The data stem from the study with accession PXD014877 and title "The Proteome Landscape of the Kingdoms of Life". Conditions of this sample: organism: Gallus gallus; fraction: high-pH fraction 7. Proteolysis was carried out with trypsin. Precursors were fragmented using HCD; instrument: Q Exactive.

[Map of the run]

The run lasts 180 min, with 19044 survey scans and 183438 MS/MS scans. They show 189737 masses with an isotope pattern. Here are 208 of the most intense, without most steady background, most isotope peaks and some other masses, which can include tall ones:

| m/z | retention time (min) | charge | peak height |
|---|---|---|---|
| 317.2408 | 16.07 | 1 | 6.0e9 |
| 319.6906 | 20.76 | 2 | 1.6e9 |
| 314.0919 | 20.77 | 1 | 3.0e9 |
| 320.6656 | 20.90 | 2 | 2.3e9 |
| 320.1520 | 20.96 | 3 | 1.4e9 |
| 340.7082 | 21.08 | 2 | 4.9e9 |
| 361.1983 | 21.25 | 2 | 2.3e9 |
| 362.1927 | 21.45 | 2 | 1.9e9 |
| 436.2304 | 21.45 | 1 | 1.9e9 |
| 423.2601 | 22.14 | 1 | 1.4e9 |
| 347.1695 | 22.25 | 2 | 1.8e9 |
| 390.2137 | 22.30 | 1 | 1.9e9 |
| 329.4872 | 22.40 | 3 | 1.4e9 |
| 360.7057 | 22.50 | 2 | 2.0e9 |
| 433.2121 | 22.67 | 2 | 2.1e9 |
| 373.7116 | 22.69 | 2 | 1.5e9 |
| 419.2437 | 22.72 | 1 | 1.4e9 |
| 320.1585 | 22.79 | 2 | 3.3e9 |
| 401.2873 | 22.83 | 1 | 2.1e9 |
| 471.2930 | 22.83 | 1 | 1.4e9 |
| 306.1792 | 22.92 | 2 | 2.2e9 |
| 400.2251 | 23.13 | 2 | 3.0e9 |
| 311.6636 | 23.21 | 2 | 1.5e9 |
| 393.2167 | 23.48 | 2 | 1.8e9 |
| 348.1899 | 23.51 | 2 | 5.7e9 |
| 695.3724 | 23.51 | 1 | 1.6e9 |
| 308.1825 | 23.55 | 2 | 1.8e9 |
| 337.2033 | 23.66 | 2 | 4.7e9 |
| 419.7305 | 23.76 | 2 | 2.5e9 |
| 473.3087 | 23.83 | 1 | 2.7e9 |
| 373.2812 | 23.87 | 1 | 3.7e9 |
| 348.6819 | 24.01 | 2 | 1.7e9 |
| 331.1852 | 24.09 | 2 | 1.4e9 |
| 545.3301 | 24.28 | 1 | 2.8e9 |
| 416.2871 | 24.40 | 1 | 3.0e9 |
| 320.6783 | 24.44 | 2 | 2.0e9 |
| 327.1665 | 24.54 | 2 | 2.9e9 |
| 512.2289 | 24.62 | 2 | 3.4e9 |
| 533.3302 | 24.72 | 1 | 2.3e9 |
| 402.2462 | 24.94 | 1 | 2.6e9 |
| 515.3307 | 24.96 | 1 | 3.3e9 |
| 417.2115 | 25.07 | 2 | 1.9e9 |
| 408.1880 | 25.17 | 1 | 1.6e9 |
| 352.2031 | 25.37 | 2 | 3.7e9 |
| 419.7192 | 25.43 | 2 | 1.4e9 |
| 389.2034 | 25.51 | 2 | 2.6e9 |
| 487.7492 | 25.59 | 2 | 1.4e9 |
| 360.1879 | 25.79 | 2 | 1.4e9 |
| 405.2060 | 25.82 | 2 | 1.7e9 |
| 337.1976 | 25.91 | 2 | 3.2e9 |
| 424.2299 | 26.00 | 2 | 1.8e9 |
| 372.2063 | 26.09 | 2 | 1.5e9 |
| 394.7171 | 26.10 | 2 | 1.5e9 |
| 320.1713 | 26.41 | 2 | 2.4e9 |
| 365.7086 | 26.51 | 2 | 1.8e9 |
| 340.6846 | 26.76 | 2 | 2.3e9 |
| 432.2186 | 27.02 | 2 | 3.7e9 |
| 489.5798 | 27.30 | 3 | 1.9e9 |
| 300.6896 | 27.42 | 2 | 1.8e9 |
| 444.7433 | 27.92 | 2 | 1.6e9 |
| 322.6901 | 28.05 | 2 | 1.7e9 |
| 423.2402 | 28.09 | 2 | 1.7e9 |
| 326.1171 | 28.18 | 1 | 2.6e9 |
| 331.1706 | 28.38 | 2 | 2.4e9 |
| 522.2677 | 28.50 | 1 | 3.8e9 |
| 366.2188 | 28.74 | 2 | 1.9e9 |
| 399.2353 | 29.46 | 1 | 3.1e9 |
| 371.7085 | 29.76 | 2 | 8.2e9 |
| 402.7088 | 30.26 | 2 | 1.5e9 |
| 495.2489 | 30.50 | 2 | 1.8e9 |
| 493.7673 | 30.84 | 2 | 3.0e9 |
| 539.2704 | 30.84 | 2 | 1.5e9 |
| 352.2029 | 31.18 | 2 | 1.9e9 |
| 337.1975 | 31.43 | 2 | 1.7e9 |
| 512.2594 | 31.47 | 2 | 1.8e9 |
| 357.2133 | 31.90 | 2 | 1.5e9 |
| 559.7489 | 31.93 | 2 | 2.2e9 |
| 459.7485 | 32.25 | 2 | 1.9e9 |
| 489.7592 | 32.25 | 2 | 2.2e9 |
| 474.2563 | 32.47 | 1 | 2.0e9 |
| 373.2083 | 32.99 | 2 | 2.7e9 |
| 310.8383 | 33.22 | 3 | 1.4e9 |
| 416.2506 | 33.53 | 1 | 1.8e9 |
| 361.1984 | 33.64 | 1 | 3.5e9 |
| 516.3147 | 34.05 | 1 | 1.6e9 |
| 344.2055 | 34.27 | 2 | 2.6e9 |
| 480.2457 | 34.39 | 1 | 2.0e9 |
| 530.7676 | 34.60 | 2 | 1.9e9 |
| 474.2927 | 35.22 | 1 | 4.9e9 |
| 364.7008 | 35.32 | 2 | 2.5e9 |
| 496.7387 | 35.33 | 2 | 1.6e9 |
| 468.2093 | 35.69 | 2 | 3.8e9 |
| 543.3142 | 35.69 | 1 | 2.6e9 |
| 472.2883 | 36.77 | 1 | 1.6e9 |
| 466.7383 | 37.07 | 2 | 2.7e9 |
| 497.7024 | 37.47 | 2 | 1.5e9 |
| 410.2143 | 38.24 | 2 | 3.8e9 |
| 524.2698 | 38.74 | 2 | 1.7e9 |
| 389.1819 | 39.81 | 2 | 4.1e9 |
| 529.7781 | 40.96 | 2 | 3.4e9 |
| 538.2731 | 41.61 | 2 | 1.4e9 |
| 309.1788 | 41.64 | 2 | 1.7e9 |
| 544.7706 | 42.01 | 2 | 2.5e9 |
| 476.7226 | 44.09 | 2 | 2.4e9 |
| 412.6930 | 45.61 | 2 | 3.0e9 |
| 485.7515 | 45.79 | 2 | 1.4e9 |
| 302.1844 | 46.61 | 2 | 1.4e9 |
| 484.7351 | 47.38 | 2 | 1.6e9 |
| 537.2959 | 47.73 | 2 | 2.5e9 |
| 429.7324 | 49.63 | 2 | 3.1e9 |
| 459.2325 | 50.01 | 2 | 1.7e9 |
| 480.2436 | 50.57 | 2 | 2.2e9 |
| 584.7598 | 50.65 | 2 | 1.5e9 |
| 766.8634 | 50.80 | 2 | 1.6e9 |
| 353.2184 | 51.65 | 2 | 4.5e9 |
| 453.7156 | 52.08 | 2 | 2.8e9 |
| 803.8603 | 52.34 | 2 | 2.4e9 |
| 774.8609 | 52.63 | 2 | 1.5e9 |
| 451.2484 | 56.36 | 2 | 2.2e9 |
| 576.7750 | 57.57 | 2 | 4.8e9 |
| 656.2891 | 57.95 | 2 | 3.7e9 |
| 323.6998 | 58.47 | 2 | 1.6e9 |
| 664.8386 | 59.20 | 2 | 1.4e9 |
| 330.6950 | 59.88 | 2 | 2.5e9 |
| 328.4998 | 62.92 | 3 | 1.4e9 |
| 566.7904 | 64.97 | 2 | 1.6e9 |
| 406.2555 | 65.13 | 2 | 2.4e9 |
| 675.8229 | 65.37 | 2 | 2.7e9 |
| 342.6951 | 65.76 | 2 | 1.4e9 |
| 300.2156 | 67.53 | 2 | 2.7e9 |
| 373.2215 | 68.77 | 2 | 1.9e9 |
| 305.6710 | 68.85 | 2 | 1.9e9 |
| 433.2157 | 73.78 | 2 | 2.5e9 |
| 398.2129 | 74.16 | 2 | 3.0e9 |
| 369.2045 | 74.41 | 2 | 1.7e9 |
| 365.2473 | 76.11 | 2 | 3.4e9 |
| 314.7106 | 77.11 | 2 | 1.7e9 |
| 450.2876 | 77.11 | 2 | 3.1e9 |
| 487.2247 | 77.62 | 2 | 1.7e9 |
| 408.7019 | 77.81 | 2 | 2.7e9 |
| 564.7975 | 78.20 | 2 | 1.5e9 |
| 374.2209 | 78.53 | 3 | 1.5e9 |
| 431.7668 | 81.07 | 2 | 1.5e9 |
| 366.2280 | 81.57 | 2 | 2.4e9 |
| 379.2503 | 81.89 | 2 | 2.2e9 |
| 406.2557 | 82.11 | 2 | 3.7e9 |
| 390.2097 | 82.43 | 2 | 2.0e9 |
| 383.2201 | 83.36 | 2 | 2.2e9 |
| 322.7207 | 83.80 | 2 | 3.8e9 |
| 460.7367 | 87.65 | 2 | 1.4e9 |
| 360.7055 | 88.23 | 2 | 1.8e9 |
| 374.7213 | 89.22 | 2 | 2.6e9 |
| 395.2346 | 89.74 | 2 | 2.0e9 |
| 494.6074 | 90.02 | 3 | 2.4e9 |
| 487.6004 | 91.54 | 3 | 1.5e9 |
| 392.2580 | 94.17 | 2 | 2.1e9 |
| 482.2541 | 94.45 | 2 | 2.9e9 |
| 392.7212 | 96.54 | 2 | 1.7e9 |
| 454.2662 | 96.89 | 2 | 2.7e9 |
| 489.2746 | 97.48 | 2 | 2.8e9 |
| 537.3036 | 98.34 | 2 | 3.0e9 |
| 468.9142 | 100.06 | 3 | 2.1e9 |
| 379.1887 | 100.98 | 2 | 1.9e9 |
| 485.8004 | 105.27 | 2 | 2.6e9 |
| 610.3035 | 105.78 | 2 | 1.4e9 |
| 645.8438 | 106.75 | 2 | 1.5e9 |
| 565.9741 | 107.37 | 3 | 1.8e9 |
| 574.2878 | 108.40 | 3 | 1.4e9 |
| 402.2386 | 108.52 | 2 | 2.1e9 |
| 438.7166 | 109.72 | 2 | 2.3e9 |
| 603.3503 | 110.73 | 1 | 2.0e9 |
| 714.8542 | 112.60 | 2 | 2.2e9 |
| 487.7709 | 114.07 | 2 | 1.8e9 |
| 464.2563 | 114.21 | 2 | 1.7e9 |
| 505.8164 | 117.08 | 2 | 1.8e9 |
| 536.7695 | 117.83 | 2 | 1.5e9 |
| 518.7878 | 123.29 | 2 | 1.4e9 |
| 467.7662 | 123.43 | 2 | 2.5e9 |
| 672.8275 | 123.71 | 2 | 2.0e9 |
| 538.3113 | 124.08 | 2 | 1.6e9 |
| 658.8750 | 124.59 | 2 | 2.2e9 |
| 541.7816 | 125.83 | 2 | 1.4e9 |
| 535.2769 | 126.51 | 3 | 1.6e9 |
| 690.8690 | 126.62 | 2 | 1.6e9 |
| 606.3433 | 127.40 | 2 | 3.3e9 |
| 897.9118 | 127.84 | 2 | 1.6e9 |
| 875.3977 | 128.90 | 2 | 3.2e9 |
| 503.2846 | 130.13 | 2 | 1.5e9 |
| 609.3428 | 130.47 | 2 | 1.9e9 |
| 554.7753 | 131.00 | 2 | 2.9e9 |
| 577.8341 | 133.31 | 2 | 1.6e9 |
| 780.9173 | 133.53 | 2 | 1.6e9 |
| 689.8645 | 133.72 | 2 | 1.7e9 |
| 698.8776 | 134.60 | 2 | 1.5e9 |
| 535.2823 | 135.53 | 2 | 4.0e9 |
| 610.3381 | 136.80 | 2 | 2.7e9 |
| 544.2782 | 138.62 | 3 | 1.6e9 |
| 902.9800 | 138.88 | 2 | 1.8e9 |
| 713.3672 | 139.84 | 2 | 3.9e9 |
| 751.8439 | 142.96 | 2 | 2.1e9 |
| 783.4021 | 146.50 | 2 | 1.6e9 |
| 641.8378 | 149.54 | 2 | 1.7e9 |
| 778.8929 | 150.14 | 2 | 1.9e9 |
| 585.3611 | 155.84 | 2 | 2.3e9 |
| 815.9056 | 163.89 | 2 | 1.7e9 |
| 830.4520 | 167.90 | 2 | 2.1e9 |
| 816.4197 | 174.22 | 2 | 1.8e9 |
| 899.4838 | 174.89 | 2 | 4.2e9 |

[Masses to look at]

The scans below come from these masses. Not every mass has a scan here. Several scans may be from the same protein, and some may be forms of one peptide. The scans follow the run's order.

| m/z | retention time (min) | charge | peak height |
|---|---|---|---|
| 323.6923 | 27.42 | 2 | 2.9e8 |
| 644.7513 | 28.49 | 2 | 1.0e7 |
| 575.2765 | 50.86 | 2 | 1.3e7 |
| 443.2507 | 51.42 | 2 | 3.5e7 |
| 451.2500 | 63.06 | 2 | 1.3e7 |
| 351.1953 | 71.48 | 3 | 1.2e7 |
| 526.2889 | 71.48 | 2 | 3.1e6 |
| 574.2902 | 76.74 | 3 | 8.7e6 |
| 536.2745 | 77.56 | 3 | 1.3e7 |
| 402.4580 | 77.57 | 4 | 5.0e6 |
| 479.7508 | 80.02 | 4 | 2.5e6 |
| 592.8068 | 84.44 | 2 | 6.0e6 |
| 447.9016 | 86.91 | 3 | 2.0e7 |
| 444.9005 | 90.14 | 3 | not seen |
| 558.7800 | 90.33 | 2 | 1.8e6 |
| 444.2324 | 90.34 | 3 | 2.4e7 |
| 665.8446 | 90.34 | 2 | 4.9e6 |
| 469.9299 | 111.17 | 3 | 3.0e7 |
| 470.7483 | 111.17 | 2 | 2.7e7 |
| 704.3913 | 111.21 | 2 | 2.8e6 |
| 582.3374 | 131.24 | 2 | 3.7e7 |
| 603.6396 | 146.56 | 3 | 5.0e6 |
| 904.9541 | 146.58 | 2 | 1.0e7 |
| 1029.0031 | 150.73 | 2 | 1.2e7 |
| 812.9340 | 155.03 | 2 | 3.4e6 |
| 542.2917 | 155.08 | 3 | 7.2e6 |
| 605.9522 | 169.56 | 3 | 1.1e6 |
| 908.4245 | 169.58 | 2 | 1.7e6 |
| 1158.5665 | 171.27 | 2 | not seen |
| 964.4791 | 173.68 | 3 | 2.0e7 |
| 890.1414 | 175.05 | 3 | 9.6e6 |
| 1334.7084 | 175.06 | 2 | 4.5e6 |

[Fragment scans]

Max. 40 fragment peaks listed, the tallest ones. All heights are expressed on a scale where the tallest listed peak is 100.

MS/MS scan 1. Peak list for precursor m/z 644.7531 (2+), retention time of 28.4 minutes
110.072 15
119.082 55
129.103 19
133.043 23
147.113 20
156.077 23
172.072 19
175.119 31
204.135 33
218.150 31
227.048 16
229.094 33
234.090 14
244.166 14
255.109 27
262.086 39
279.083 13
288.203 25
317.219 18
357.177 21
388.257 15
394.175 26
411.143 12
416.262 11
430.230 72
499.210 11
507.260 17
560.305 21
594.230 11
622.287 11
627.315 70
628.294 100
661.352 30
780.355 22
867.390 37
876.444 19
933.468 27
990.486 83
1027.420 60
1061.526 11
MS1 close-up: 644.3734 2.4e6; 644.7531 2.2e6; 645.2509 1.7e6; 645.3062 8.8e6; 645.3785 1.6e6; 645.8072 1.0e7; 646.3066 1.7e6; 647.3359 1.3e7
Putative IDs:
1) TC(+57.02)C(+57.02)SSADIC(+57.02)SK - confident, 99%
Protein: DNA primase (PRIM1, A0A8V1A9G5)
Interpreted peaks:
ion	m/z
y(1)-H2O	129.103
Imm-C(cam)	133.043
y(1)	147.113
a(2)	234.090
b(2)	262.086
y(3)	394.175
y(4)	507.260
y(10)(2+)	594.230
y(5)	622.287
y(7)	780.355
y(8)	867.390
y(9)	1027.420
Probable co-eluting peptide: GNGAGGSQTGDALGK (2+, m/z 645.31): b(2) 172.072, y(2) 204.135, b(3) 229.094, y(3) 317.219, y(4) 388.257, y(6) 560.305, y(7) 661.352, y(9) 876.444, y(10) 933.468, y(11) 990.486, y(12) 1061.526

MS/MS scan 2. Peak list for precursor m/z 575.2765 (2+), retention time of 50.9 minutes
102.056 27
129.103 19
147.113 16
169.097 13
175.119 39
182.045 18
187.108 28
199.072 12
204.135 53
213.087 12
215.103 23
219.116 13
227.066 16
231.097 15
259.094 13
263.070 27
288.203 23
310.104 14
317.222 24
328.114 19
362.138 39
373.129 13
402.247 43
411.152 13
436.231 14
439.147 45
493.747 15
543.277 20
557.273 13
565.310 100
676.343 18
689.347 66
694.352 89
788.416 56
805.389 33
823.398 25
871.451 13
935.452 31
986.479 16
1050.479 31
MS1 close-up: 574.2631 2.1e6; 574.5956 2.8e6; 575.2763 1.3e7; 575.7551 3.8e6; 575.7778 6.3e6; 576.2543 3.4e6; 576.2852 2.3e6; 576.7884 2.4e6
Putative IDs:
1) VDM(+15.99)VNEEIGK - confident, 99%
Protein: Elongation factor-like GTPase 1 (EFL1, F1NZK8)
Interpreted peaks:
ion	m/z
Imm-E	102.056
y(1)-H2O	129.103
y(1)	147.113
a(2)	187.108
y(2)	204.135
b(2)	215.103
y(3)	317.222
b(3)	362.138
precursor-CH4SO(2+)	543.277
y(6)	689.347
y(7)	788.416
y(8)-CH4SO	871.451
y(8)	935.452
y(9)-CH4SO	986.479
y(9)	1050.479

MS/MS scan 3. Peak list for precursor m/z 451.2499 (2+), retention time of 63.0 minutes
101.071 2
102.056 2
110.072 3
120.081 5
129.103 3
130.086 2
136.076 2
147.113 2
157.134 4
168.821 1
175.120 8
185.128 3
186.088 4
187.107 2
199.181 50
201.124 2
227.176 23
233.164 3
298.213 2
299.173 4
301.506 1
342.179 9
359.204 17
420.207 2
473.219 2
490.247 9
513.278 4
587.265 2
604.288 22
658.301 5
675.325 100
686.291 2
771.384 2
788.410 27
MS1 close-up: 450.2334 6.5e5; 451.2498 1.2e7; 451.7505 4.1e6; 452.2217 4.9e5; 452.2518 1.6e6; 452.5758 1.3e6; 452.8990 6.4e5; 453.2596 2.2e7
Putative IDs:
1) ILANMPSR - confident, 98%
Protein: Transmembrane channel-like protein (TMC6, A0A8V1AJN9)
Interpreted peaks:
ion	m/z
internal-LA-CO	157.134
y(1)	175.120
internal-LA	185.128
internal-AN	186.088
a(2)	199.181
b(2)	227.176
b(3)	298.213
internal-LAN	299.173
y(3)-NH3	342.179
y(3)	359.204
y(4)-NH3	473.219
y(4)	490.247
y(5)-NH3	587.265
y(5)	604.288
y(6)-NH3	658.301
y(6)	675.325
y(7)-NH3	771.384
y(7)	788.410

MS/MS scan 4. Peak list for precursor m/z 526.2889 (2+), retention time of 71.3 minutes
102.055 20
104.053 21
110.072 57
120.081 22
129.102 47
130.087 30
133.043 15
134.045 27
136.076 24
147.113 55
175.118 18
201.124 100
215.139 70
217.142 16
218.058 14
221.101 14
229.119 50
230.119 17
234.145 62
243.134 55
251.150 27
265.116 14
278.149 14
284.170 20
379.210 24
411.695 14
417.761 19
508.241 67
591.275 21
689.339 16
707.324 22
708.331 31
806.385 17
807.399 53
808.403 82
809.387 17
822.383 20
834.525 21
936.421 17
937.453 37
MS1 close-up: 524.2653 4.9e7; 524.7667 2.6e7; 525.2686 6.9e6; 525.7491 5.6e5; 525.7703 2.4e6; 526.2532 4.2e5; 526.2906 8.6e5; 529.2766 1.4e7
Putative IDs:
1) C(+57.02)GPNILLHK - probable, 90%
Protein: Elongation factor-like GTPase 1 (EFL1, F1NZK8)
Interpreted peaks:
ion	m/z
Imm-H	110.072
y(1)-H2O	129.102
y(1)-NH3	130.087
a(1)	133.043
y(1)	147.113
b(2)	218.058
y(2)	284.170
y(7)(2+)	417.761
y(7)	834.525

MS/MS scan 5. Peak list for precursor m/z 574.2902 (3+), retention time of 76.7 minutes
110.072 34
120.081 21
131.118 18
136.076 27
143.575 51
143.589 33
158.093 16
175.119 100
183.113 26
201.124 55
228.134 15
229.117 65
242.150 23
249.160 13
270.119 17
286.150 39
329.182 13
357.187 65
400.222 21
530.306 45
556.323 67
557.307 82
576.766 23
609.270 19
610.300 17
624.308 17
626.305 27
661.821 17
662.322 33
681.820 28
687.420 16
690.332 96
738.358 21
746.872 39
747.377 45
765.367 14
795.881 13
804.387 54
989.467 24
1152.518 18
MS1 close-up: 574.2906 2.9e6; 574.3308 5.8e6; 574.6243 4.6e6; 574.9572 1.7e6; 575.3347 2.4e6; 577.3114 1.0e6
Putative IDs:
1) IDIGAVYSHRPNQHN - confident, 99%
Protein: DNA primase (PRIM1, A0A8V1A9G5)
Interpreted peaks:
ion	m/z
Imm-H	110.072
Imm-Y	136.076
a(2)	201.124
internal-GAV	228.134
b(2)	229.117
internal-IGA	242.150
y(2)	270.119
y(9)(2+)	576.766
y(5)	609.270
y(10)(2+)	626.305
y(11)(2+)	661.821
y(12)-NH3(2+)	681.820
y(12)(2+)	690.332
y(13)-NH3(2+)	738.358
y(13)(2+)	746.872
y(13)(2+) isotope	747.377
y(6)	765.367
y(14)-NH3(2+)	795.881
y(14)(2+)	804.387
y(8)	989.467
y(9)	1152.518

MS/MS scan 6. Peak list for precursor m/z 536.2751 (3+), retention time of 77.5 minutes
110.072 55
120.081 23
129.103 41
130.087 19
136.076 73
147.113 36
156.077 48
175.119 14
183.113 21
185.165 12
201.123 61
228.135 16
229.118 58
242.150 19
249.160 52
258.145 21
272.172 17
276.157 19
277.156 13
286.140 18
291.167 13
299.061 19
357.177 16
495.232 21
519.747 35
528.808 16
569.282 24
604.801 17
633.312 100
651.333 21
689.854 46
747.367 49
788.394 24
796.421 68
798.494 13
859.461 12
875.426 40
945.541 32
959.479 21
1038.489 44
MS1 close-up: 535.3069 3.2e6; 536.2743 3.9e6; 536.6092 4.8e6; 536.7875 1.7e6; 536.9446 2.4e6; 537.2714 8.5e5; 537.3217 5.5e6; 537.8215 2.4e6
Relative to scan 5, the neutral mass is about 114.05 Da lighter. Recurring here: that scan's b(2). Shifted by that mass: scan 5's y(2) to 156.077 (y(1) here), y(5) to 495.232 (y(4) here), y(6) to 651.333 (y(5) here), y(8) to 875.426 (y(7) here), y(9) to 1038.489 (y(8) here).
Putative IDs:
1) IDIGAVYSHRPNQH - confident, 99%
Protein: DNA primase (PRIM1, A0A8V1A9G5)
Interpreted peaks:
ion	m/z
Imm-H	110.072
Imm-Y	136.076
y(1)	156.077
a(2)	201.123
internal-GAV	228.135
b(2)	229.118
internal-IGA	242.150
internal-DIG	286.140
internal-DIGA	357.177
y(4)	495.232
y(8)(2+)	519.747
y(9)(2+)	569.282
y(10)(2+)	604.801
y(11)(2+)	633.312
y(5)	651.333
y(12)(2+)	689.854
y(13)(2+)	747.367
y(6)	788.394
y(7)	875.426
y(8)	1038.489

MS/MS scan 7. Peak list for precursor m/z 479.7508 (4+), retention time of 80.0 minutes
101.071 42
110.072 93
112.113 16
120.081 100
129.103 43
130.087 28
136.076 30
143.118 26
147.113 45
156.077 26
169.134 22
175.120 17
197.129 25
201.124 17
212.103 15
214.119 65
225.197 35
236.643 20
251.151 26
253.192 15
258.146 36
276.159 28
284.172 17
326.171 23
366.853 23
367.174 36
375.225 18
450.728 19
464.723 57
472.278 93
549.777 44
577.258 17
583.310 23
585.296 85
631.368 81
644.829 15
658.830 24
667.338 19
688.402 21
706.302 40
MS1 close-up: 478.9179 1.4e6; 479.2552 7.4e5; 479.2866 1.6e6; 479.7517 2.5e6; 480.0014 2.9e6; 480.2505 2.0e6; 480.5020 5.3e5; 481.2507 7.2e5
Putative IDs:
1) PNQHNTVHLGAFQPVEK - confident, 99%
Protein: DNA primase (PRIM1, A0A8V1A9G5)
Interpreted peaks:
ion	m/z
Imm-Q	101.071
Imm-H	110.072
Imm-F	120.081
y(1)-H2O	129.103
y(1)-NH3	130.087
y(1)	147.113
internal-PV-CO	169.134
internal-PV	197.129
internal-TV	201.124
b(2)	212.103
y(4)(2+)	236.643
internal-HL	251.151
y(2)-H2O	258.146
y(2)	276.159
internal-PVE	326.171
b(10)(3+)	366.853
y(3)	375.225
b(8)(2+)	464.723
y(4)	472.278
b(10)(2+)	549.777
y(5)-NH3	583.310
b(11)(2+)	585.296
b(12)(2+)	658.830

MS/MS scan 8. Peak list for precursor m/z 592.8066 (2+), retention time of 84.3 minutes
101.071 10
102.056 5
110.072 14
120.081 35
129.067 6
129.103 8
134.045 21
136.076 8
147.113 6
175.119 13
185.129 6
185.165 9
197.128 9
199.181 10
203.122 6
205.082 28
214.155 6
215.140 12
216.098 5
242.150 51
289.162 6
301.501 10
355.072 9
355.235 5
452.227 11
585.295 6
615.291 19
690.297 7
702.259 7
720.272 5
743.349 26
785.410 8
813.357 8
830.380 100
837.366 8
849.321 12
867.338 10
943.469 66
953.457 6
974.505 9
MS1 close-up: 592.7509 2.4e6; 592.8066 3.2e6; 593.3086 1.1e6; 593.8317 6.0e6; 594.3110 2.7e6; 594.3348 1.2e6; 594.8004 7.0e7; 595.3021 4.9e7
Putative IDs:
1) GAILSQYYNR - probable, 90%
2) GAIISQYYNR - unlikely, 5%
Protein: Transmembrane channel-like protein (TMC6, A0A8V1AJN9)
Interpreted peaks for the first candidate:
ion	m/z
a(2)	101.071
b(2)	129.067
Imm-Y	136.076
y(1)	175.119
internal-AI	185.129
a(3)	214.155
internal-SQ	216.098
b(3)	242.150
y(2)	289.162
b(4)	355.235
y(3)	452.227
y(4)	615.291
y(5)	743.349
y(6)-NH3	813.357
y(6)	830.380
y(7)	943.469

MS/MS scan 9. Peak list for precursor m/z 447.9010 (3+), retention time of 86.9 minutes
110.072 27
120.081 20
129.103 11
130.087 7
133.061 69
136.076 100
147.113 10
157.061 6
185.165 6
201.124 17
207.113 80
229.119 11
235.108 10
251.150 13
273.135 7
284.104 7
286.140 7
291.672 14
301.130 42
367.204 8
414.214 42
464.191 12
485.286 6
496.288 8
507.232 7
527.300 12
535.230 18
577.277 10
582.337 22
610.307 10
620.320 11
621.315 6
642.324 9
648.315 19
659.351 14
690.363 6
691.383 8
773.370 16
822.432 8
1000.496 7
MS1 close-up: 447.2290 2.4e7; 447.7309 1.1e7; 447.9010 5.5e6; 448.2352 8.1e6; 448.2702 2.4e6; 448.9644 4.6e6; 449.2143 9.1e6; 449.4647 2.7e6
Relative to scan 6, this peptide measures about 265.12 Da lighter. Recurring here: that scan's b(2). Shifted by that mass: that scan's y(7) to 610.307 (y(5) here), y(8) to 773.370 (y(6) here).
Putative IDs:
1) IDIGAVYSHRPN - likely, 70%
Protein: DNA primase (PRIM1, A0A8V1A9G5), if the peptide is right
Interpreted peaks:
ion	m/z
Imm-H	110.072
y(1)	133.061
Imm-Y	136.076
a(2)	201.124
b(2)	229.119
internal-DIG	286.140
y(5)	610.307
y(6)	773.370
y(9)	1000.496

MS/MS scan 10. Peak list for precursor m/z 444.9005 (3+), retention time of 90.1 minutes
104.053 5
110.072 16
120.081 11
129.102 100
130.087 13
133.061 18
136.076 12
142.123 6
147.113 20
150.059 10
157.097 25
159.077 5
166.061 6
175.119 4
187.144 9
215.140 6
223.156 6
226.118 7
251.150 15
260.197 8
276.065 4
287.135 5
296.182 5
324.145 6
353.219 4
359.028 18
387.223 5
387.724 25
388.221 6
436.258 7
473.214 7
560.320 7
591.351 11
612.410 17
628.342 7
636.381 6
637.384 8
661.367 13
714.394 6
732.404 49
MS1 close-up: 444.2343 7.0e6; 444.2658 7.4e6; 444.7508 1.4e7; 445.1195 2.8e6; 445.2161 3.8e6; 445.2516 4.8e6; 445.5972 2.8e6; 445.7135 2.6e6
Putative IDs:
1) LTPQEAYMHLK isolated at M+2 - possible, 55%
Protein: Elongation factor-like GTPase 1 (EFL1, F1NZK8), if the peptide is right
Interpreted peaks:
ion	m/z
Imm-M	104.053
Imm-H	110.072
y(1)-H2O	129.102
y(1)-NH3	130.087
Imm-Y	136.076
y(1)	147.113
a(2)	187.144
b(2)	215.140
y(2)	260.197

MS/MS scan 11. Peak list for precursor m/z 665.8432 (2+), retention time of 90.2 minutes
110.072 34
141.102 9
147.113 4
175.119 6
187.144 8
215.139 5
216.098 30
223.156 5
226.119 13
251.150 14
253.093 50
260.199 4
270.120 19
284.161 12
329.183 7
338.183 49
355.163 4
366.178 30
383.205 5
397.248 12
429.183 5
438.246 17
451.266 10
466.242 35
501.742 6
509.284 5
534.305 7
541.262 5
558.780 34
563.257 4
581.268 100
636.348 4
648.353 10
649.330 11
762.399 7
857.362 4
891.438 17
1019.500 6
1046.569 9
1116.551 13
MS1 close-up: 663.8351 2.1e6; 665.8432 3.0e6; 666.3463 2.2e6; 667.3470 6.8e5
Putative IDs:
1) LTPQEAYMHLK - confident, 99%
Protein: Elongation factor-like GTPase 1 (EFL1, F1NZK8)
Interpreted peaks:
ion	m/z
Imm-H	110.072
y(1)	147.113
a(2)	187.144
b(2)	215.139
y(2)	260.199
internal-PQE	355.163
y(8)-NH3(2+)	501.742
y(9)(2+)	558.780
y(6)	762.399
y(7)	891.438
y(8)	1019.500
y(9)	1116.551

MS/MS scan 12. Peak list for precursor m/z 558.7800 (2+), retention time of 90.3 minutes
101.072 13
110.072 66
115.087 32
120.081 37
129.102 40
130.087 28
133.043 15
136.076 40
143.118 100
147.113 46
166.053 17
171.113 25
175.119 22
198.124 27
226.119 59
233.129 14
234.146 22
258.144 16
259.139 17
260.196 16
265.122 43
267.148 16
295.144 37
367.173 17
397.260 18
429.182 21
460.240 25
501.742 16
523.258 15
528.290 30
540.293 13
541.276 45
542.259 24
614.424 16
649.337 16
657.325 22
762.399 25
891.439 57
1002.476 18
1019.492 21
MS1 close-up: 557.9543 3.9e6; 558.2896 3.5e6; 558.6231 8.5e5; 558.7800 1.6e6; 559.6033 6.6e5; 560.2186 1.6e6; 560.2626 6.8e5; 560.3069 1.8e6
Compared with scan 11, this peptide measures about 214.13 Da lighter. The two peak together, so the shorter may have broken off the longer in the ion source. The peaks in common include scan 11's y(1), y(2), y(6), y(7) and y(8).
Putative IDs:
1) PQEAYMHLK - confident, 99%
Protein: Elongation factor-like GTPase 1 (EFL1, F1NZK8)
Interpreted peaks:
ion	m/z
Imm-Q	101.072
Imm-H	110.072
y(1)-H2O	129.102
y(1)-NH3	130.087
Imm-Y	136.076
y(1)	147.113
a(2)	198.124
b(2)	226.119
y(2)	260.196
y(3)	397.260
b(7)(2+)	429.182
y(8)-NH3(2+)	501.742
y(4)	528.290
y(6)	762.399
y(7)	891.439
y(8)-NH3	1002.476
y(8)	1019.492

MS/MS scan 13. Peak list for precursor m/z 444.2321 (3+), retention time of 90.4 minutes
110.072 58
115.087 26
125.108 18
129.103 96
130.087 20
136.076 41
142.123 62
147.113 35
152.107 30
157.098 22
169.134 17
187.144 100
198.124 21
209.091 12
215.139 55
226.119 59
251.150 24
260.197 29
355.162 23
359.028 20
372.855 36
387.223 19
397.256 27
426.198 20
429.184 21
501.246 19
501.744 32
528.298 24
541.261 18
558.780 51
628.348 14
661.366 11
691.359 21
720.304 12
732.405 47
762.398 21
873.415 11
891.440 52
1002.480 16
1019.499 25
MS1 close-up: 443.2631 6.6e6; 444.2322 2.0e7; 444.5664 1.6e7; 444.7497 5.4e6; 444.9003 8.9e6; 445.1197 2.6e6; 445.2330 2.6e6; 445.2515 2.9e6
The same neutral mass as scan 11, at another charge and at about the same time. Recurring here: that scan's b(2), y(1), y(2), y(6), y(7), y(8) and y(9)(2+).
Putative IDs:
1) LTPQEAYMHLK - confident, 99%
Protein: Elongation factor-like GTPase 1 (EFL1, F1NZK8)
Interpreted peaks:
ion	m/z
Imm-H	110.072
y(1)-H2O	129.103
y(1)-NH3	130.087
Imm-Y	136.076
y(1)	147.113
a(2)	187.144
internal-PQ-CO	198.124
b(2)	215.139
internal-PQ	226.119
internal-HL	251.150
y(2)	260.197
internal-PQE	355.162
y(9)(3+)	372.855
y(3)	397.256
internal-PQEA	426.198
y(8)-H2O(2+)	501.246
y(8)-NH3(2+)	501.744
y(4)	528.298
y(9)(2+)	558.780
y(5)	691.359
internal-PQEAYM	720.304
y(6)	762.398
y(7)	891.440
y(8)-NH3	1002.480
y(8)	1019.499

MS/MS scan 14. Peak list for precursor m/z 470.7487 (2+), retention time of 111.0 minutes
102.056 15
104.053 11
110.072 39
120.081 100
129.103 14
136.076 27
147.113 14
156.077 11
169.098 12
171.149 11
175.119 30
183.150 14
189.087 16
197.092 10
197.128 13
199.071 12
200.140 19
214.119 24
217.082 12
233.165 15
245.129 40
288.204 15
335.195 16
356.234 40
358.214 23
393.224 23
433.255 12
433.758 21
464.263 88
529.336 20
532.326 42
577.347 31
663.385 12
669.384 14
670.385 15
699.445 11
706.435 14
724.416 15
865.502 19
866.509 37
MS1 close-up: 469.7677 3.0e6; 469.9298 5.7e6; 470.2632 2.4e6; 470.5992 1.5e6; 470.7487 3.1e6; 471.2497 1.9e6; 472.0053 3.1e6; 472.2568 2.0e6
Putative IDs:
1) ESFIAFAR - confident, 99%
Protein: Elongation factor-like GTPase 1 (EFL1, F1NZK8)
Interpreted peaks:
ion	m/z
a(1)	102.056
Imm-F	120.081
y(1)	175.119
a(2)	189.087
b(2)-H2O	199.071
b(2)	217.082
y(3)	393.224
y(4)	464.263
y(5)	577.347
y(6)	724.416

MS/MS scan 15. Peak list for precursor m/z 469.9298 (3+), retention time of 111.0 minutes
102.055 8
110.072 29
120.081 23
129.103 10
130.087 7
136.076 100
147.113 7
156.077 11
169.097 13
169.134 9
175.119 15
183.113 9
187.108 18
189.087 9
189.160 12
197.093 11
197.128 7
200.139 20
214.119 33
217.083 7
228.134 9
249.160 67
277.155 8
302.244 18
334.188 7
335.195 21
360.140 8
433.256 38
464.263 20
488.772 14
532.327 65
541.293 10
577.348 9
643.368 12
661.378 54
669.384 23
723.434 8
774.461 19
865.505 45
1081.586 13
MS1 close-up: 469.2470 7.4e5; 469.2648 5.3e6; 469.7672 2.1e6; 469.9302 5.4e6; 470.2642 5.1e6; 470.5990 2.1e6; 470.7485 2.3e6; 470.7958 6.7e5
Putative IDs:
1) VNLSEPVHPFIR - confident, 99%
Protein: DNA primase (PRIM1, A0A8V1A9G5)
Interpreted peaks:
ion	m/z
Imm-E	102.055
Imm-H	110.072
Imm-F	120.081
internal-PV-CO	169.134
y(1)	175.119
internal-SE-CO	189.087
b(2)-NH3	197.093
internal-PV	197.128
internal-NL-CO	200.139
b(2)	214.119
internal-SE	217.083
internal-NL	228.134
internal-PVH	334.188
y(5)(2+)	335.195
y(7)(2+)	433.256
y(8)-H2O(2+)	488.772
y(4)	532.327
y(9)(2+)	541.293
y(5)	669.384
y(7)	865.505
y(9)	1081.586

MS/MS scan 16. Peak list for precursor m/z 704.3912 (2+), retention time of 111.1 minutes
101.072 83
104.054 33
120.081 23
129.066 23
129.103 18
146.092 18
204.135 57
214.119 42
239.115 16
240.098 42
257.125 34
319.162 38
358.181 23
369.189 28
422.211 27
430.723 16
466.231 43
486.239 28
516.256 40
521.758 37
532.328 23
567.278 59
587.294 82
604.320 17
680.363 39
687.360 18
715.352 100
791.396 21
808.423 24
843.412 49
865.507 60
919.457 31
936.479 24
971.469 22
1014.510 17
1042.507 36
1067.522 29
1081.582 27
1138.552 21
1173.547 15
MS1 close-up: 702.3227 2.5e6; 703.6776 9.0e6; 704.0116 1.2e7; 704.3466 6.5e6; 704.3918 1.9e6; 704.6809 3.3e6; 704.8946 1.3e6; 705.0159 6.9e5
Same neutral mass as scan 15, in a different charge state and at about the same time. Shared peaks include scan 15's b(2), y(4), y(7) and y(9).
Putative IDs:
1) VNLSEPVHPFIR - probable, 90%
Protein: DNA primase (PRIM1, A0A8V1A9G5)
Interpreted peaks:
ion	m/z
Imm-F	120.081
b(2)	214.119
y(4)	532.328
y(7)	865.507
y(9)	1081.582
Probable co-eluting peptide: RPDFAQQQAMQQLTFDGK (3+, m/z 703.68): y(2) 204.135, y(3) 319.162, b(3) 369.189, y(4) 466.231, b(4) 516.256, y(5) 567.278, b(5) 587.294, y(6) 680.363, b(6) 715.352, y(7) 808.423, b(7) 843.412, y(8) 936.479, b(8) 971.469, b(9) 1042.507, y(9) 1067.522, y(10) 1138.552, b(10) 1173.547

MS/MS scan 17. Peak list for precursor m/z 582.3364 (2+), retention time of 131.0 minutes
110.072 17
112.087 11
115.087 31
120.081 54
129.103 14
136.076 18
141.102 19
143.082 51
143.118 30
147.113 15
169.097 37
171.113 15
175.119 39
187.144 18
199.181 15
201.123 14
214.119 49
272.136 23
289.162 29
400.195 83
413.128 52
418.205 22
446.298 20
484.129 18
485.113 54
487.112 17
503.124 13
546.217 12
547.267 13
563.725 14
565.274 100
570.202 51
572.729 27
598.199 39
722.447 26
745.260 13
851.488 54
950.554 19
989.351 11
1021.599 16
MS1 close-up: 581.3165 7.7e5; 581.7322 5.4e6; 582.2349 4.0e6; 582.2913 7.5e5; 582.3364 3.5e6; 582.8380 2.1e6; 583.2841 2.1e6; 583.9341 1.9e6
Putative IDs:
1) AAAVEYLSLVK - confident, 99%
Protein: DNA primase (PRIM1, A0A8V1A9G5)
Interpreted peaks:
ion	m/z
a(2)	115.087
y(1)-H2O	129.103
Imm-Y	136.076
b(2)	143.082
y(1)	147.113
b(3)	214.119
y(4)	446.298
y(6)	722.447
y(7)	851.488
y(8)	950.554
y(9)	1021.599

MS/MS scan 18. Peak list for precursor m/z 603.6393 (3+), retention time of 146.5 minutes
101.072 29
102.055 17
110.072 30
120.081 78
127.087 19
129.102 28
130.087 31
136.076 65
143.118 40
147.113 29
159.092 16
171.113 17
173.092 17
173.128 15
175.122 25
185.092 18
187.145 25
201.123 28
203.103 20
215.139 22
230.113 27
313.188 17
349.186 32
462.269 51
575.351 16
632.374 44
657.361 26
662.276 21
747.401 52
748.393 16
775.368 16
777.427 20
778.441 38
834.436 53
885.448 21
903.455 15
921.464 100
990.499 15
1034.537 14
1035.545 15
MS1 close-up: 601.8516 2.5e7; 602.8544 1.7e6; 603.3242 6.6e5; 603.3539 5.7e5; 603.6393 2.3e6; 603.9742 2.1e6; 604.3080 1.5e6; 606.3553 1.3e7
Putative IDs:
1) TTLADC(+57.02)LISSN(+0.98)GIISSR - confident, 99%
Protein: Elongation factor-like GTPase 1 (EFL1, F1NZK8)
Interpreted peaks:
ion	m/z
internal-GI-CO	143.118
internal-GI	171.113
internal-IS-CO	173.128
y(1)	175.122
b(2)-H2O	185.092
internal-TL-CO	187.145
internal-IS	201.123
b(2)	203.103
internal-TL	215.139
y(3)	349.186
y(4)	462.269
y(5)	575.351
y(6)	632.374
b(6)	662.276
y(7)	747.401
b(7)	775.368
y(8)	834.436
y(9)-H2O	903.455
y(9)	921.464
y(10)	1034.537
y(10) isotope	1035.545

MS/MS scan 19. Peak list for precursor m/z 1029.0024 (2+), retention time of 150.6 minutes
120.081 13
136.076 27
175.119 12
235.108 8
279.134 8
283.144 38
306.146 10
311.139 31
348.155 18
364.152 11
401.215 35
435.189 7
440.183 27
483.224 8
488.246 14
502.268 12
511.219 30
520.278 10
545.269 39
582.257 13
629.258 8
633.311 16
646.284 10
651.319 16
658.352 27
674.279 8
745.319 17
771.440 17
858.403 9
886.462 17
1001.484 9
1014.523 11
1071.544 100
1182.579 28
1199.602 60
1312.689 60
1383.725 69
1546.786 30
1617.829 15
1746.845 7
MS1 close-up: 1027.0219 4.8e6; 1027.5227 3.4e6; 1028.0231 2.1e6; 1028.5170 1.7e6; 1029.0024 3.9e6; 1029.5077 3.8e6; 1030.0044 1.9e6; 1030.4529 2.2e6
Putative IDs:
1) YFEAYALQGQDILGSPER - confident, 99%
Protein: DNA primase (PRIM1, A0A8V1A9G5)
Interpreted peaks:
ion	m/z
Imm-F	120.081
Imm-Y	136.076
y(1)	175.119
internal-AY	235.108
a(2)	283.144
internal-AYA	306.146
b(2)	311.139
internal-FEA	348.155
internal-EAY	364.152
y(3)	401.215
internal-EAYA	435.189
b(3)	440.183
a(4)	483.224
y(4)	488.246
b(4)	511.219
y(5)	545.269
a(5)	646.284
y(6)	658.352
b(5)	674.279
b(6)	745.319
y(7)	771.440
b(7)	858.403
y(8)	886.462
y(9)	1014.523
y(10)	1071.544
y(11)-NH3	1182.579
y(11)	1199.602
y(12)	1312.689
y(13)	1383.725
y(14)	1546.786
y(15)	1617.829

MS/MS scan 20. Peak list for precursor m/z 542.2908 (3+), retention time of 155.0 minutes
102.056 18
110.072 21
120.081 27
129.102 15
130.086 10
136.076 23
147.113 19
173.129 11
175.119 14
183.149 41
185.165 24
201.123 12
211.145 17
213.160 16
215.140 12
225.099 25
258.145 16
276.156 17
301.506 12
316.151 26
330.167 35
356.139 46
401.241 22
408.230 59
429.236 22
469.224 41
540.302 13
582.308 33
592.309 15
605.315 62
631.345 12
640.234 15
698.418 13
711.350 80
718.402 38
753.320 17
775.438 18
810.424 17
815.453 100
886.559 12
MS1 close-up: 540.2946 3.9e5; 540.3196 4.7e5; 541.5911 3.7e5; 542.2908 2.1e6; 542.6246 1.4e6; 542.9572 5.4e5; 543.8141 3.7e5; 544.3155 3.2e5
Putative IDs:
1) SHMLLEVPLSLEEK - confident, 99%
Protein: Transmembrane channel-like protein (TMC6, A0A8V1AJN9)
Interpreted peaks:
ion	m/z
Imm-E	102.056
Imm-H	110.072
y(1)-H2O	129.102
y(1)-NH3	130.086
y(1)	147.113
internal-LS-CO	173.129
internal-PL-CO	183.149
internal-LS	201.123
internal-PL	211.145
b(2)	225.099
y(2)-H2O	258.145
y(2)	276.156
internal-SLE	330.167
b(3)	356.139
y(7)(2+)	408.230
b(4)	469.224
internal-PLSLE	540.302
b(5)	582.308
y(5)	605.315
b(6)	711.350
y(6)	718.402
b(7)	810.424
y(7)	815.453

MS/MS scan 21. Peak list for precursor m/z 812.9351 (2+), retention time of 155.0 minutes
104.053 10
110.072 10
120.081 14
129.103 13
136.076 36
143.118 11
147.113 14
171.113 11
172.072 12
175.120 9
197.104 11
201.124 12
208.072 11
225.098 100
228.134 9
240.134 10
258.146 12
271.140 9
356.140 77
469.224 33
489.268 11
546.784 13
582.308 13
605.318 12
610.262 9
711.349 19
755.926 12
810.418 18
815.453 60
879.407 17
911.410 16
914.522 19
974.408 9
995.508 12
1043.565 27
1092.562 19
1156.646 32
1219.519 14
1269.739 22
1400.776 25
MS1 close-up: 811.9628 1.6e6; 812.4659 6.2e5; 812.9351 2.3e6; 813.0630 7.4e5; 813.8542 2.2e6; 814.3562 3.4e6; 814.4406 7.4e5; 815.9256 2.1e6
The same neutral mass as scan 20, in a different charge state and at about the same time. Shared peaks include that scan's b(3), b(4), b(5), b(6), b(7), y(1), y(5) and y(7).
Putative IDs:
1) SHMLLEVPLSLEEK - confident, 99%
Protein: Transmembrane channel-like protein (TMC6, A0A8V1AJN9)
Interpreted peaks:
ion	m/z
Imm-M	104.053
Imm-H	110.072
y(1)-H2O	129.103
y(1)	147.113
a(2)	197.104
internal-LS	201.124
b(2)	225.098
y(2)-H2O	258.146
b(3)	356.140
b(4)	469.224
b(5)	582.308
y(5)	605.318
b(6)	711.349
b(7)	810.418
y(7)	815.453
y(8)	914.522
y(9)	1043.565
y(10)	1156.646
y(11)	1269.739
y(12)	1400.776

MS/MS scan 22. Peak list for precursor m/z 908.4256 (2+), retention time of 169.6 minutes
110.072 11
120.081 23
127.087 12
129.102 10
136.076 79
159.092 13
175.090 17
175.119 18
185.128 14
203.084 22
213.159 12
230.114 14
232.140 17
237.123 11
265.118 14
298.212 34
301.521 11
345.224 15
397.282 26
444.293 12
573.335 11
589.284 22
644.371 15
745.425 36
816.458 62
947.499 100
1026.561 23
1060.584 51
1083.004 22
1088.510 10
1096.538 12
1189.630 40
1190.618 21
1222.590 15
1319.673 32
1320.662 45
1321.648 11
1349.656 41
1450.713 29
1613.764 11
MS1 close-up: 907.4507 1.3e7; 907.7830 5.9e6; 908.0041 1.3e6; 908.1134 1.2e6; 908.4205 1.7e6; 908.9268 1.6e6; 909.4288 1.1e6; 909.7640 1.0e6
Putative IDs:
1) AMYTC(+57.02)EIMATAEVLGR - confident, 99%
Protein: Elongation factor-like GTPase 1 (EFL1, F1NZK8)
Interpreted peaks:
ion	m/z
Imm-Y	136.076
a(2)	175.090
y(1)	175.119
b(2)	203.084
internal-VL	213.159
y(2)	232.140
internal-YT-CO	237.123
internal-YT	265.118
y(3)	345.224
y(4)	444.293
y(5)	573.335
y(6)	644.371
y(7)	745.425
y(8)	816.458
y(9)	947.499
y(10)	1060.584
y(11)	1189.630
y(12)	1349.656
y(13)	1450.713
y(14)	1613.764

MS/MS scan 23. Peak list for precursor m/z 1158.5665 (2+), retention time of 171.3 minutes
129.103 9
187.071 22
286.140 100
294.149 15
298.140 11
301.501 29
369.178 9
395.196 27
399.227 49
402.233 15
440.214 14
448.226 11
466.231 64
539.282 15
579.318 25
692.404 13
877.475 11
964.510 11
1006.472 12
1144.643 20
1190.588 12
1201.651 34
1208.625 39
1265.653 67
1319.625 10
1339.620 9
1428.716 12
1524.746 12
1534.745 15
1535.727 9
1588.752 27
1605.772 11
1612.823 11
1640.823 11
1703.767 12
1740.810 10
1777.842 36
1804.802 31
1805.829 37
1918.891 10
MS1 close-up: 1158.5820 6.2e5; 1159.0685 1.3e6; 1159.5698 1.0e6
Putative IDs:
1) GEVLLTDC(+57.02)YGPFSGQLIATM(+15.99)K - confident, 99%
Protein: Elongation factor-like GTPase 1 (EFL1, F1NZK8)
Interpreted peaks:
ion	m/z
y(1)-H2O	129.103
b(2)	187.071
b(3)	286.140
y(2)	294.149
y(3)	395.196
b(4)	399.227
y(4)-CH4SO	402.233
y(4)-H2O	448.226
y(4)	466.231
y(5)	579.318
y(6)	692.404
y(8)	877.475
y(9)	964.510
y(12)-CH4SO	1201.651
y(11)	1208.625
y(12)	1265.653
y(13)	1428.716
y(14)-CH4SO	1524.746
y(14)	1588.752
y(15)	1703.767
y(16)	1804.802

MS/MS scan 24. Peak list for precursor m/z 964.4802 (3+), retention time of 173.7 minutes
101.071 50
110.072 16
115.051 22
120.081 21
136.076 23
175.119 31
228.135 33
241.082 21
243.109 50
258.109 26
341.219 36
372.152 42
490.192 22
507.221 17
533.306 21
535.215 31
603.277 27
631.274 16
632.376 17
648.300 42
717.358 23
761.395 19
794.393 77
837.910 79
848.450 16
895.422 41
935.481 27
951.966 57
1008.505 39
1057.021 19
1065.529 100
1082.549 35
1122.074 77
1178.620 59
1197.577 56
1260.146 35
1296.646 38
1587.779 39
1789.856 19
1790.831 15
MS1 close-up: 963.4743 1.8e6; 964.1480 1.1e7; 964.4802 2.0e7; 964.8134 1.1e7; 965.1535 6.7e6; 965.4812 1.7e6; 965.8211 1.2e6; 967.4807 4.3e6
Putative IDs:
1) GGQEYLINLIDSPGHVDFSSEVSTAVR isolated at M+1 - confident, 99%
Protein: Elongation factor-like GTPase 1 (EFL1, F1NZK8)
Interpreted peaks:
ion	m/z
Imm-Q	101.071
Imm-H	110.072
b(2)	115.051
Imm-F	120.081
Imm-Y	136.076
y(1)	175.119
internal-IN	228.135
b(3)	243.109
internal-QE	258.109
internal-LIN	341.219
b(4)	372.152
a(5)	507.221
y(5)	533.306
b(5)	535.215
b(6)-NH3	631.274
y(6)	632.376
b(6)	648.300
y(13)(2+)	717.358
y(15)(2+)	794.393
y(16)(2+)	837.910
y(8)	848.450
y(17)(2+)	895.422
y(9)	935.481
y(18)(2+)	951.966
y(19)(2+)	1008.505
y(20)-NH3(2+)	1057.021
y(10)	1082.549
y(21)(2+)	1122.074
y(22)(2+)	1178.620
y(11)	1197.577
y(23)(2+)	1260.146
y(12)	1296.646
y(15)	1587.779

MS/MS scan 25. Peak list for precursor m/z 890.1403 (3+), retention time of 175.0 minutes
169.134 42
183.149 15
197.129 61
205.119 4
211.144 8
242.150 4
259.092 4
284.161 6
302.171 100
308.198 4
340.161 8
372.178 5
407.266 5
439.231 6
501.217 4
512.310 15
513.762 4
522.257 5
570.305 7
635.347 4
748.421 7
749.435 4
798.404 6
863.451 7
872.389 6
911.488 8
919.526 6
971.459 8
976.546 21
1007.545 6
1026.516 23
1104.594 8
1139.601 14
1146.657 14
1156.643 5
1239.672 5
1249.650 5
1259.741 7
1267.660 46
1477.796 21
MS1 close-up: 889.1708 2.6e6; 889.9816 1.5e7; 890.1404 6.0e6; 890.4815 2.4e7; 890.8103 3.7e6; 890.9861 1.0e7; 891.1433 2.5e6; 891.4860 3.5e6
Putative IDs:
1) ELEELEEVPAGNVLGIGGLQDFVLK - probable, 90%
Protein: Elongation factor-like GTPase 1 (EFL1, F1NZK8)
Interpreted peaks:
ion	m/z
b(3)	372.178
b(4)	501.217
b(7)	872.389
y(8)	919.526
b(8)	971.459
y(9)	976.546
y(11)	1146.657
y(12)	1259.741

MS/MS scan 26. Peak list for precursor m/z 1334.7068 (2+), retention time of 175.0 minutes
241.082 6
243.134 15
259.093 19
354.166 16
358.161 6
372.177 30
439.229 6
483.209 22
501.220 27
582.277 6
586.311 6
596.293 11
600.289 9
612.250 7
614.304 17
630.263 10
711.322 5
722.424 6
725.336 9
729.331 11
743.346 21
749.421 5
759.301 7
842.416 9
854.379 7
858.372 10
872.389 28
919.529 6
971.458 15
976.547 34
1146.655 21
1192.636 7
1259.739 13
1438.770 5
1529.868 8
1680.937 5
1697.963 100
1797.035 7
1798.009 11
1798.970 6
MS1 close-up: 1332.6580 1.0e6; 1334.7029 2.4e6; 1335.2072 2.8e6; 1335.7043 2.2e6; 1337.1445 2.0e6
The same neutral mass as scan 25, at another charge and at about the same time. Recurring here: that scan's b(3), b(4), b(7), b(8), y(8), y(9), y(11) and y(12).
Putative IDs:
1) ELEELEEVPAGNVLGIGGLQDFVLK - confident, 99%
Protein: Elongation factor-like GTPase 1 (EFL1, F1NZK8)
Interpreted peaks:
ion	m/z
internal-EE-H2O	241.082
b(2)	243.134
internal-EE	259.093
b(3)-H2O	354.166
internal-EEV	358.161
b(3)	372.177
internal-PAGNV	439.229
b(4)-H2O	483.209
b(4)	501.220
a(5)	586.311
b(5)-H2O	596.293
b(5)	614.304
b(6)-H2O	725.336
b(6)	743.346
y(6)	749.421
b(7)-H2O	854.379
b(7)	872.389
y(8)	919.529
b(8)	971.458
y(9)	976.547
y(11)	1146.655
y(12)	1259.739
y(15)	1529.868
y(17)-NH3	1680.937
y(17)	1697.963
y(18)	1797.035

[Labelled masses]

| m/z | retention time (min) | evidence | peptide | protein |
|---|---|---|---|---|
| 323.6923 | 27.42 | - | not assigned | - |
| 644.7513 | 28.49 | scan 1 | TC(+57.02)C(+57.02)SSADIC(+57.02)SK | PRIM1 |
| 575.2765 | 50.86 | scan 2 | VDM(+15.99)VNEEIGK | EFL1 |
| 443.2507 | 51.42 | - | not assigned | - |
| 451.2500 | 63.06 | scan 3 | ILANMPSR | TMC6 |
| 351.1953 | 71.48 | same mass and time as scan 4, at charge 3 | C(+57.02)GPNILLHK | EFL1 |
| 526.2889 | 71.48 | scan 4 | C(+57.02)GPNILLHK | EFL1 |
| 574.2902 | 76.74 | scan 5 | IDIGAVYSHRPNQHN | PRIM1 |
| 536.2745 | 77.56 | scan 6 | IDIGAVYSHRPNQH | PRIM1 |
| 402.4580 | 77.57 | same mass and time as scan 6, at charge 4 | IDIGAVYSHRPNQH | PRIM1 |
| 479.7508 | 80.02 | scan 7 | PNQHNTVHLGAFQPVEK | PRIM1 |
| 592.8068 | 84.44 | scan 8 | GAILSQYYNR | TMC6 |
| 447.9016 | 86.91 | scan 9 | IDIGAVYSHRPN (uncertain) | PRIM1, if the peptide is right |
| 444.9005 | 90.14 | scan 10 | LTPQEAYMHLK isolated at M+2 (uncertain) | EFL1, if the peptide is right |
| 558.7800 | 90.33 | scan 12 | PQEAYMHLK | EFL1 |
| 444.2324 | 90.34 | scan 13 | LTPQEAYMHLK | EFL1 |
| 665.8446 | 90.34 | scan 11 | LTPQEAYMHLK | EFL1 |
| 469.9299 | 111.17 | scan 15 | VNLSEPVHPFIR | PRIM1 |
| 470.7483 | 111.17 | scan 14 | ESFIAFAR | EFL1 |
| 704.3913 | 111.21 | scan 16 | VNLSEPVHPFIR | PRIM1 |
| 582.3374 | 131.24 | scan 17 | AAAVEYLSLVK | PRIM1 |
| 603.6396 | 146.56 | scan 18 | TTLADC(+57.02)LISSN(+0.98)GIISSR | EFL1 |
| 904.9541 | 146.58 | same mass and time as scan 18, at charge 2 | TTLADC(+57.02)LISSN(+0.98)GIISSR | EFL1 |
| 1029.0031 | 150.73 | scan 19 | YFEAYALQGQDILGSPER | PRIM1 |
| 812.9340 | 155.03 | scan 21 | SHMLLEVPLSLEEK | TMC6 |
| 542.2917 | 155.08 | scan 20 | SHMLLEVPLSLEEK | TMC6 |
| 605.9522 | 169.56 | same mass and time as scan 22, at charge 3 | AMYTC(+57.02)EIMATAEVLGR | EFL1 |
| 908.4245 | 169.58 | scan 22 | AMYTC(+57.02)EIMATAEVLGR | EFL1 |
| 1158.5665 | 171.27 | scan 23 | GEVLLTDC(+57.02)YGPFSGQLIATM(+15.99)K | EFL1 |
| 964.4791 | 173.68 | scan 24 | GGQEYLINLIDSPGHVDFSSEVSTAVR isolated at M+1 | EFL1 |
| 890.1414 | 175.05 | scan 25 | ELEELEEVPAGNVLGIGGLQDFVLK | EFL1 |
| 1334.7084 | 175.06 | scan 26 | ELEELEEVPAGNVLGIGGLQDFVLK | EFL1 |

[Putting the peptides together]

- Scans 1, 5, 6, 7, 15, 16, 17 and 19: 7 peptides of DNA primase (PRIM1, A0A8V1A9G5). These scans cover residues 78-104, 120-130, 183-193, 202-213 and 222-239 of its 419 residues. Scan 9 may belong here too.
- Scans 2, 4, 11, 12, 13, 14, 18, 22, 23, 24, 25 and 26: 10 peptides of Elongation factor-like GTPase 1 (EFL1, F1NZK8). These scans cover residues 33-49, 82-108, 157-167, 507-514, 573-597, 705-714, 834-842, 965-985 and 1002-1017 of its 1139 residues. Scan 10 may belong here too.
- Scans 3, 8, 20 and 21: 3 peptides of Transmembrane channel-like protein (TMC6, A0A8V1AJN9). These scans cover residues 92-99, 106-115 and 171-184 of its 798 residues.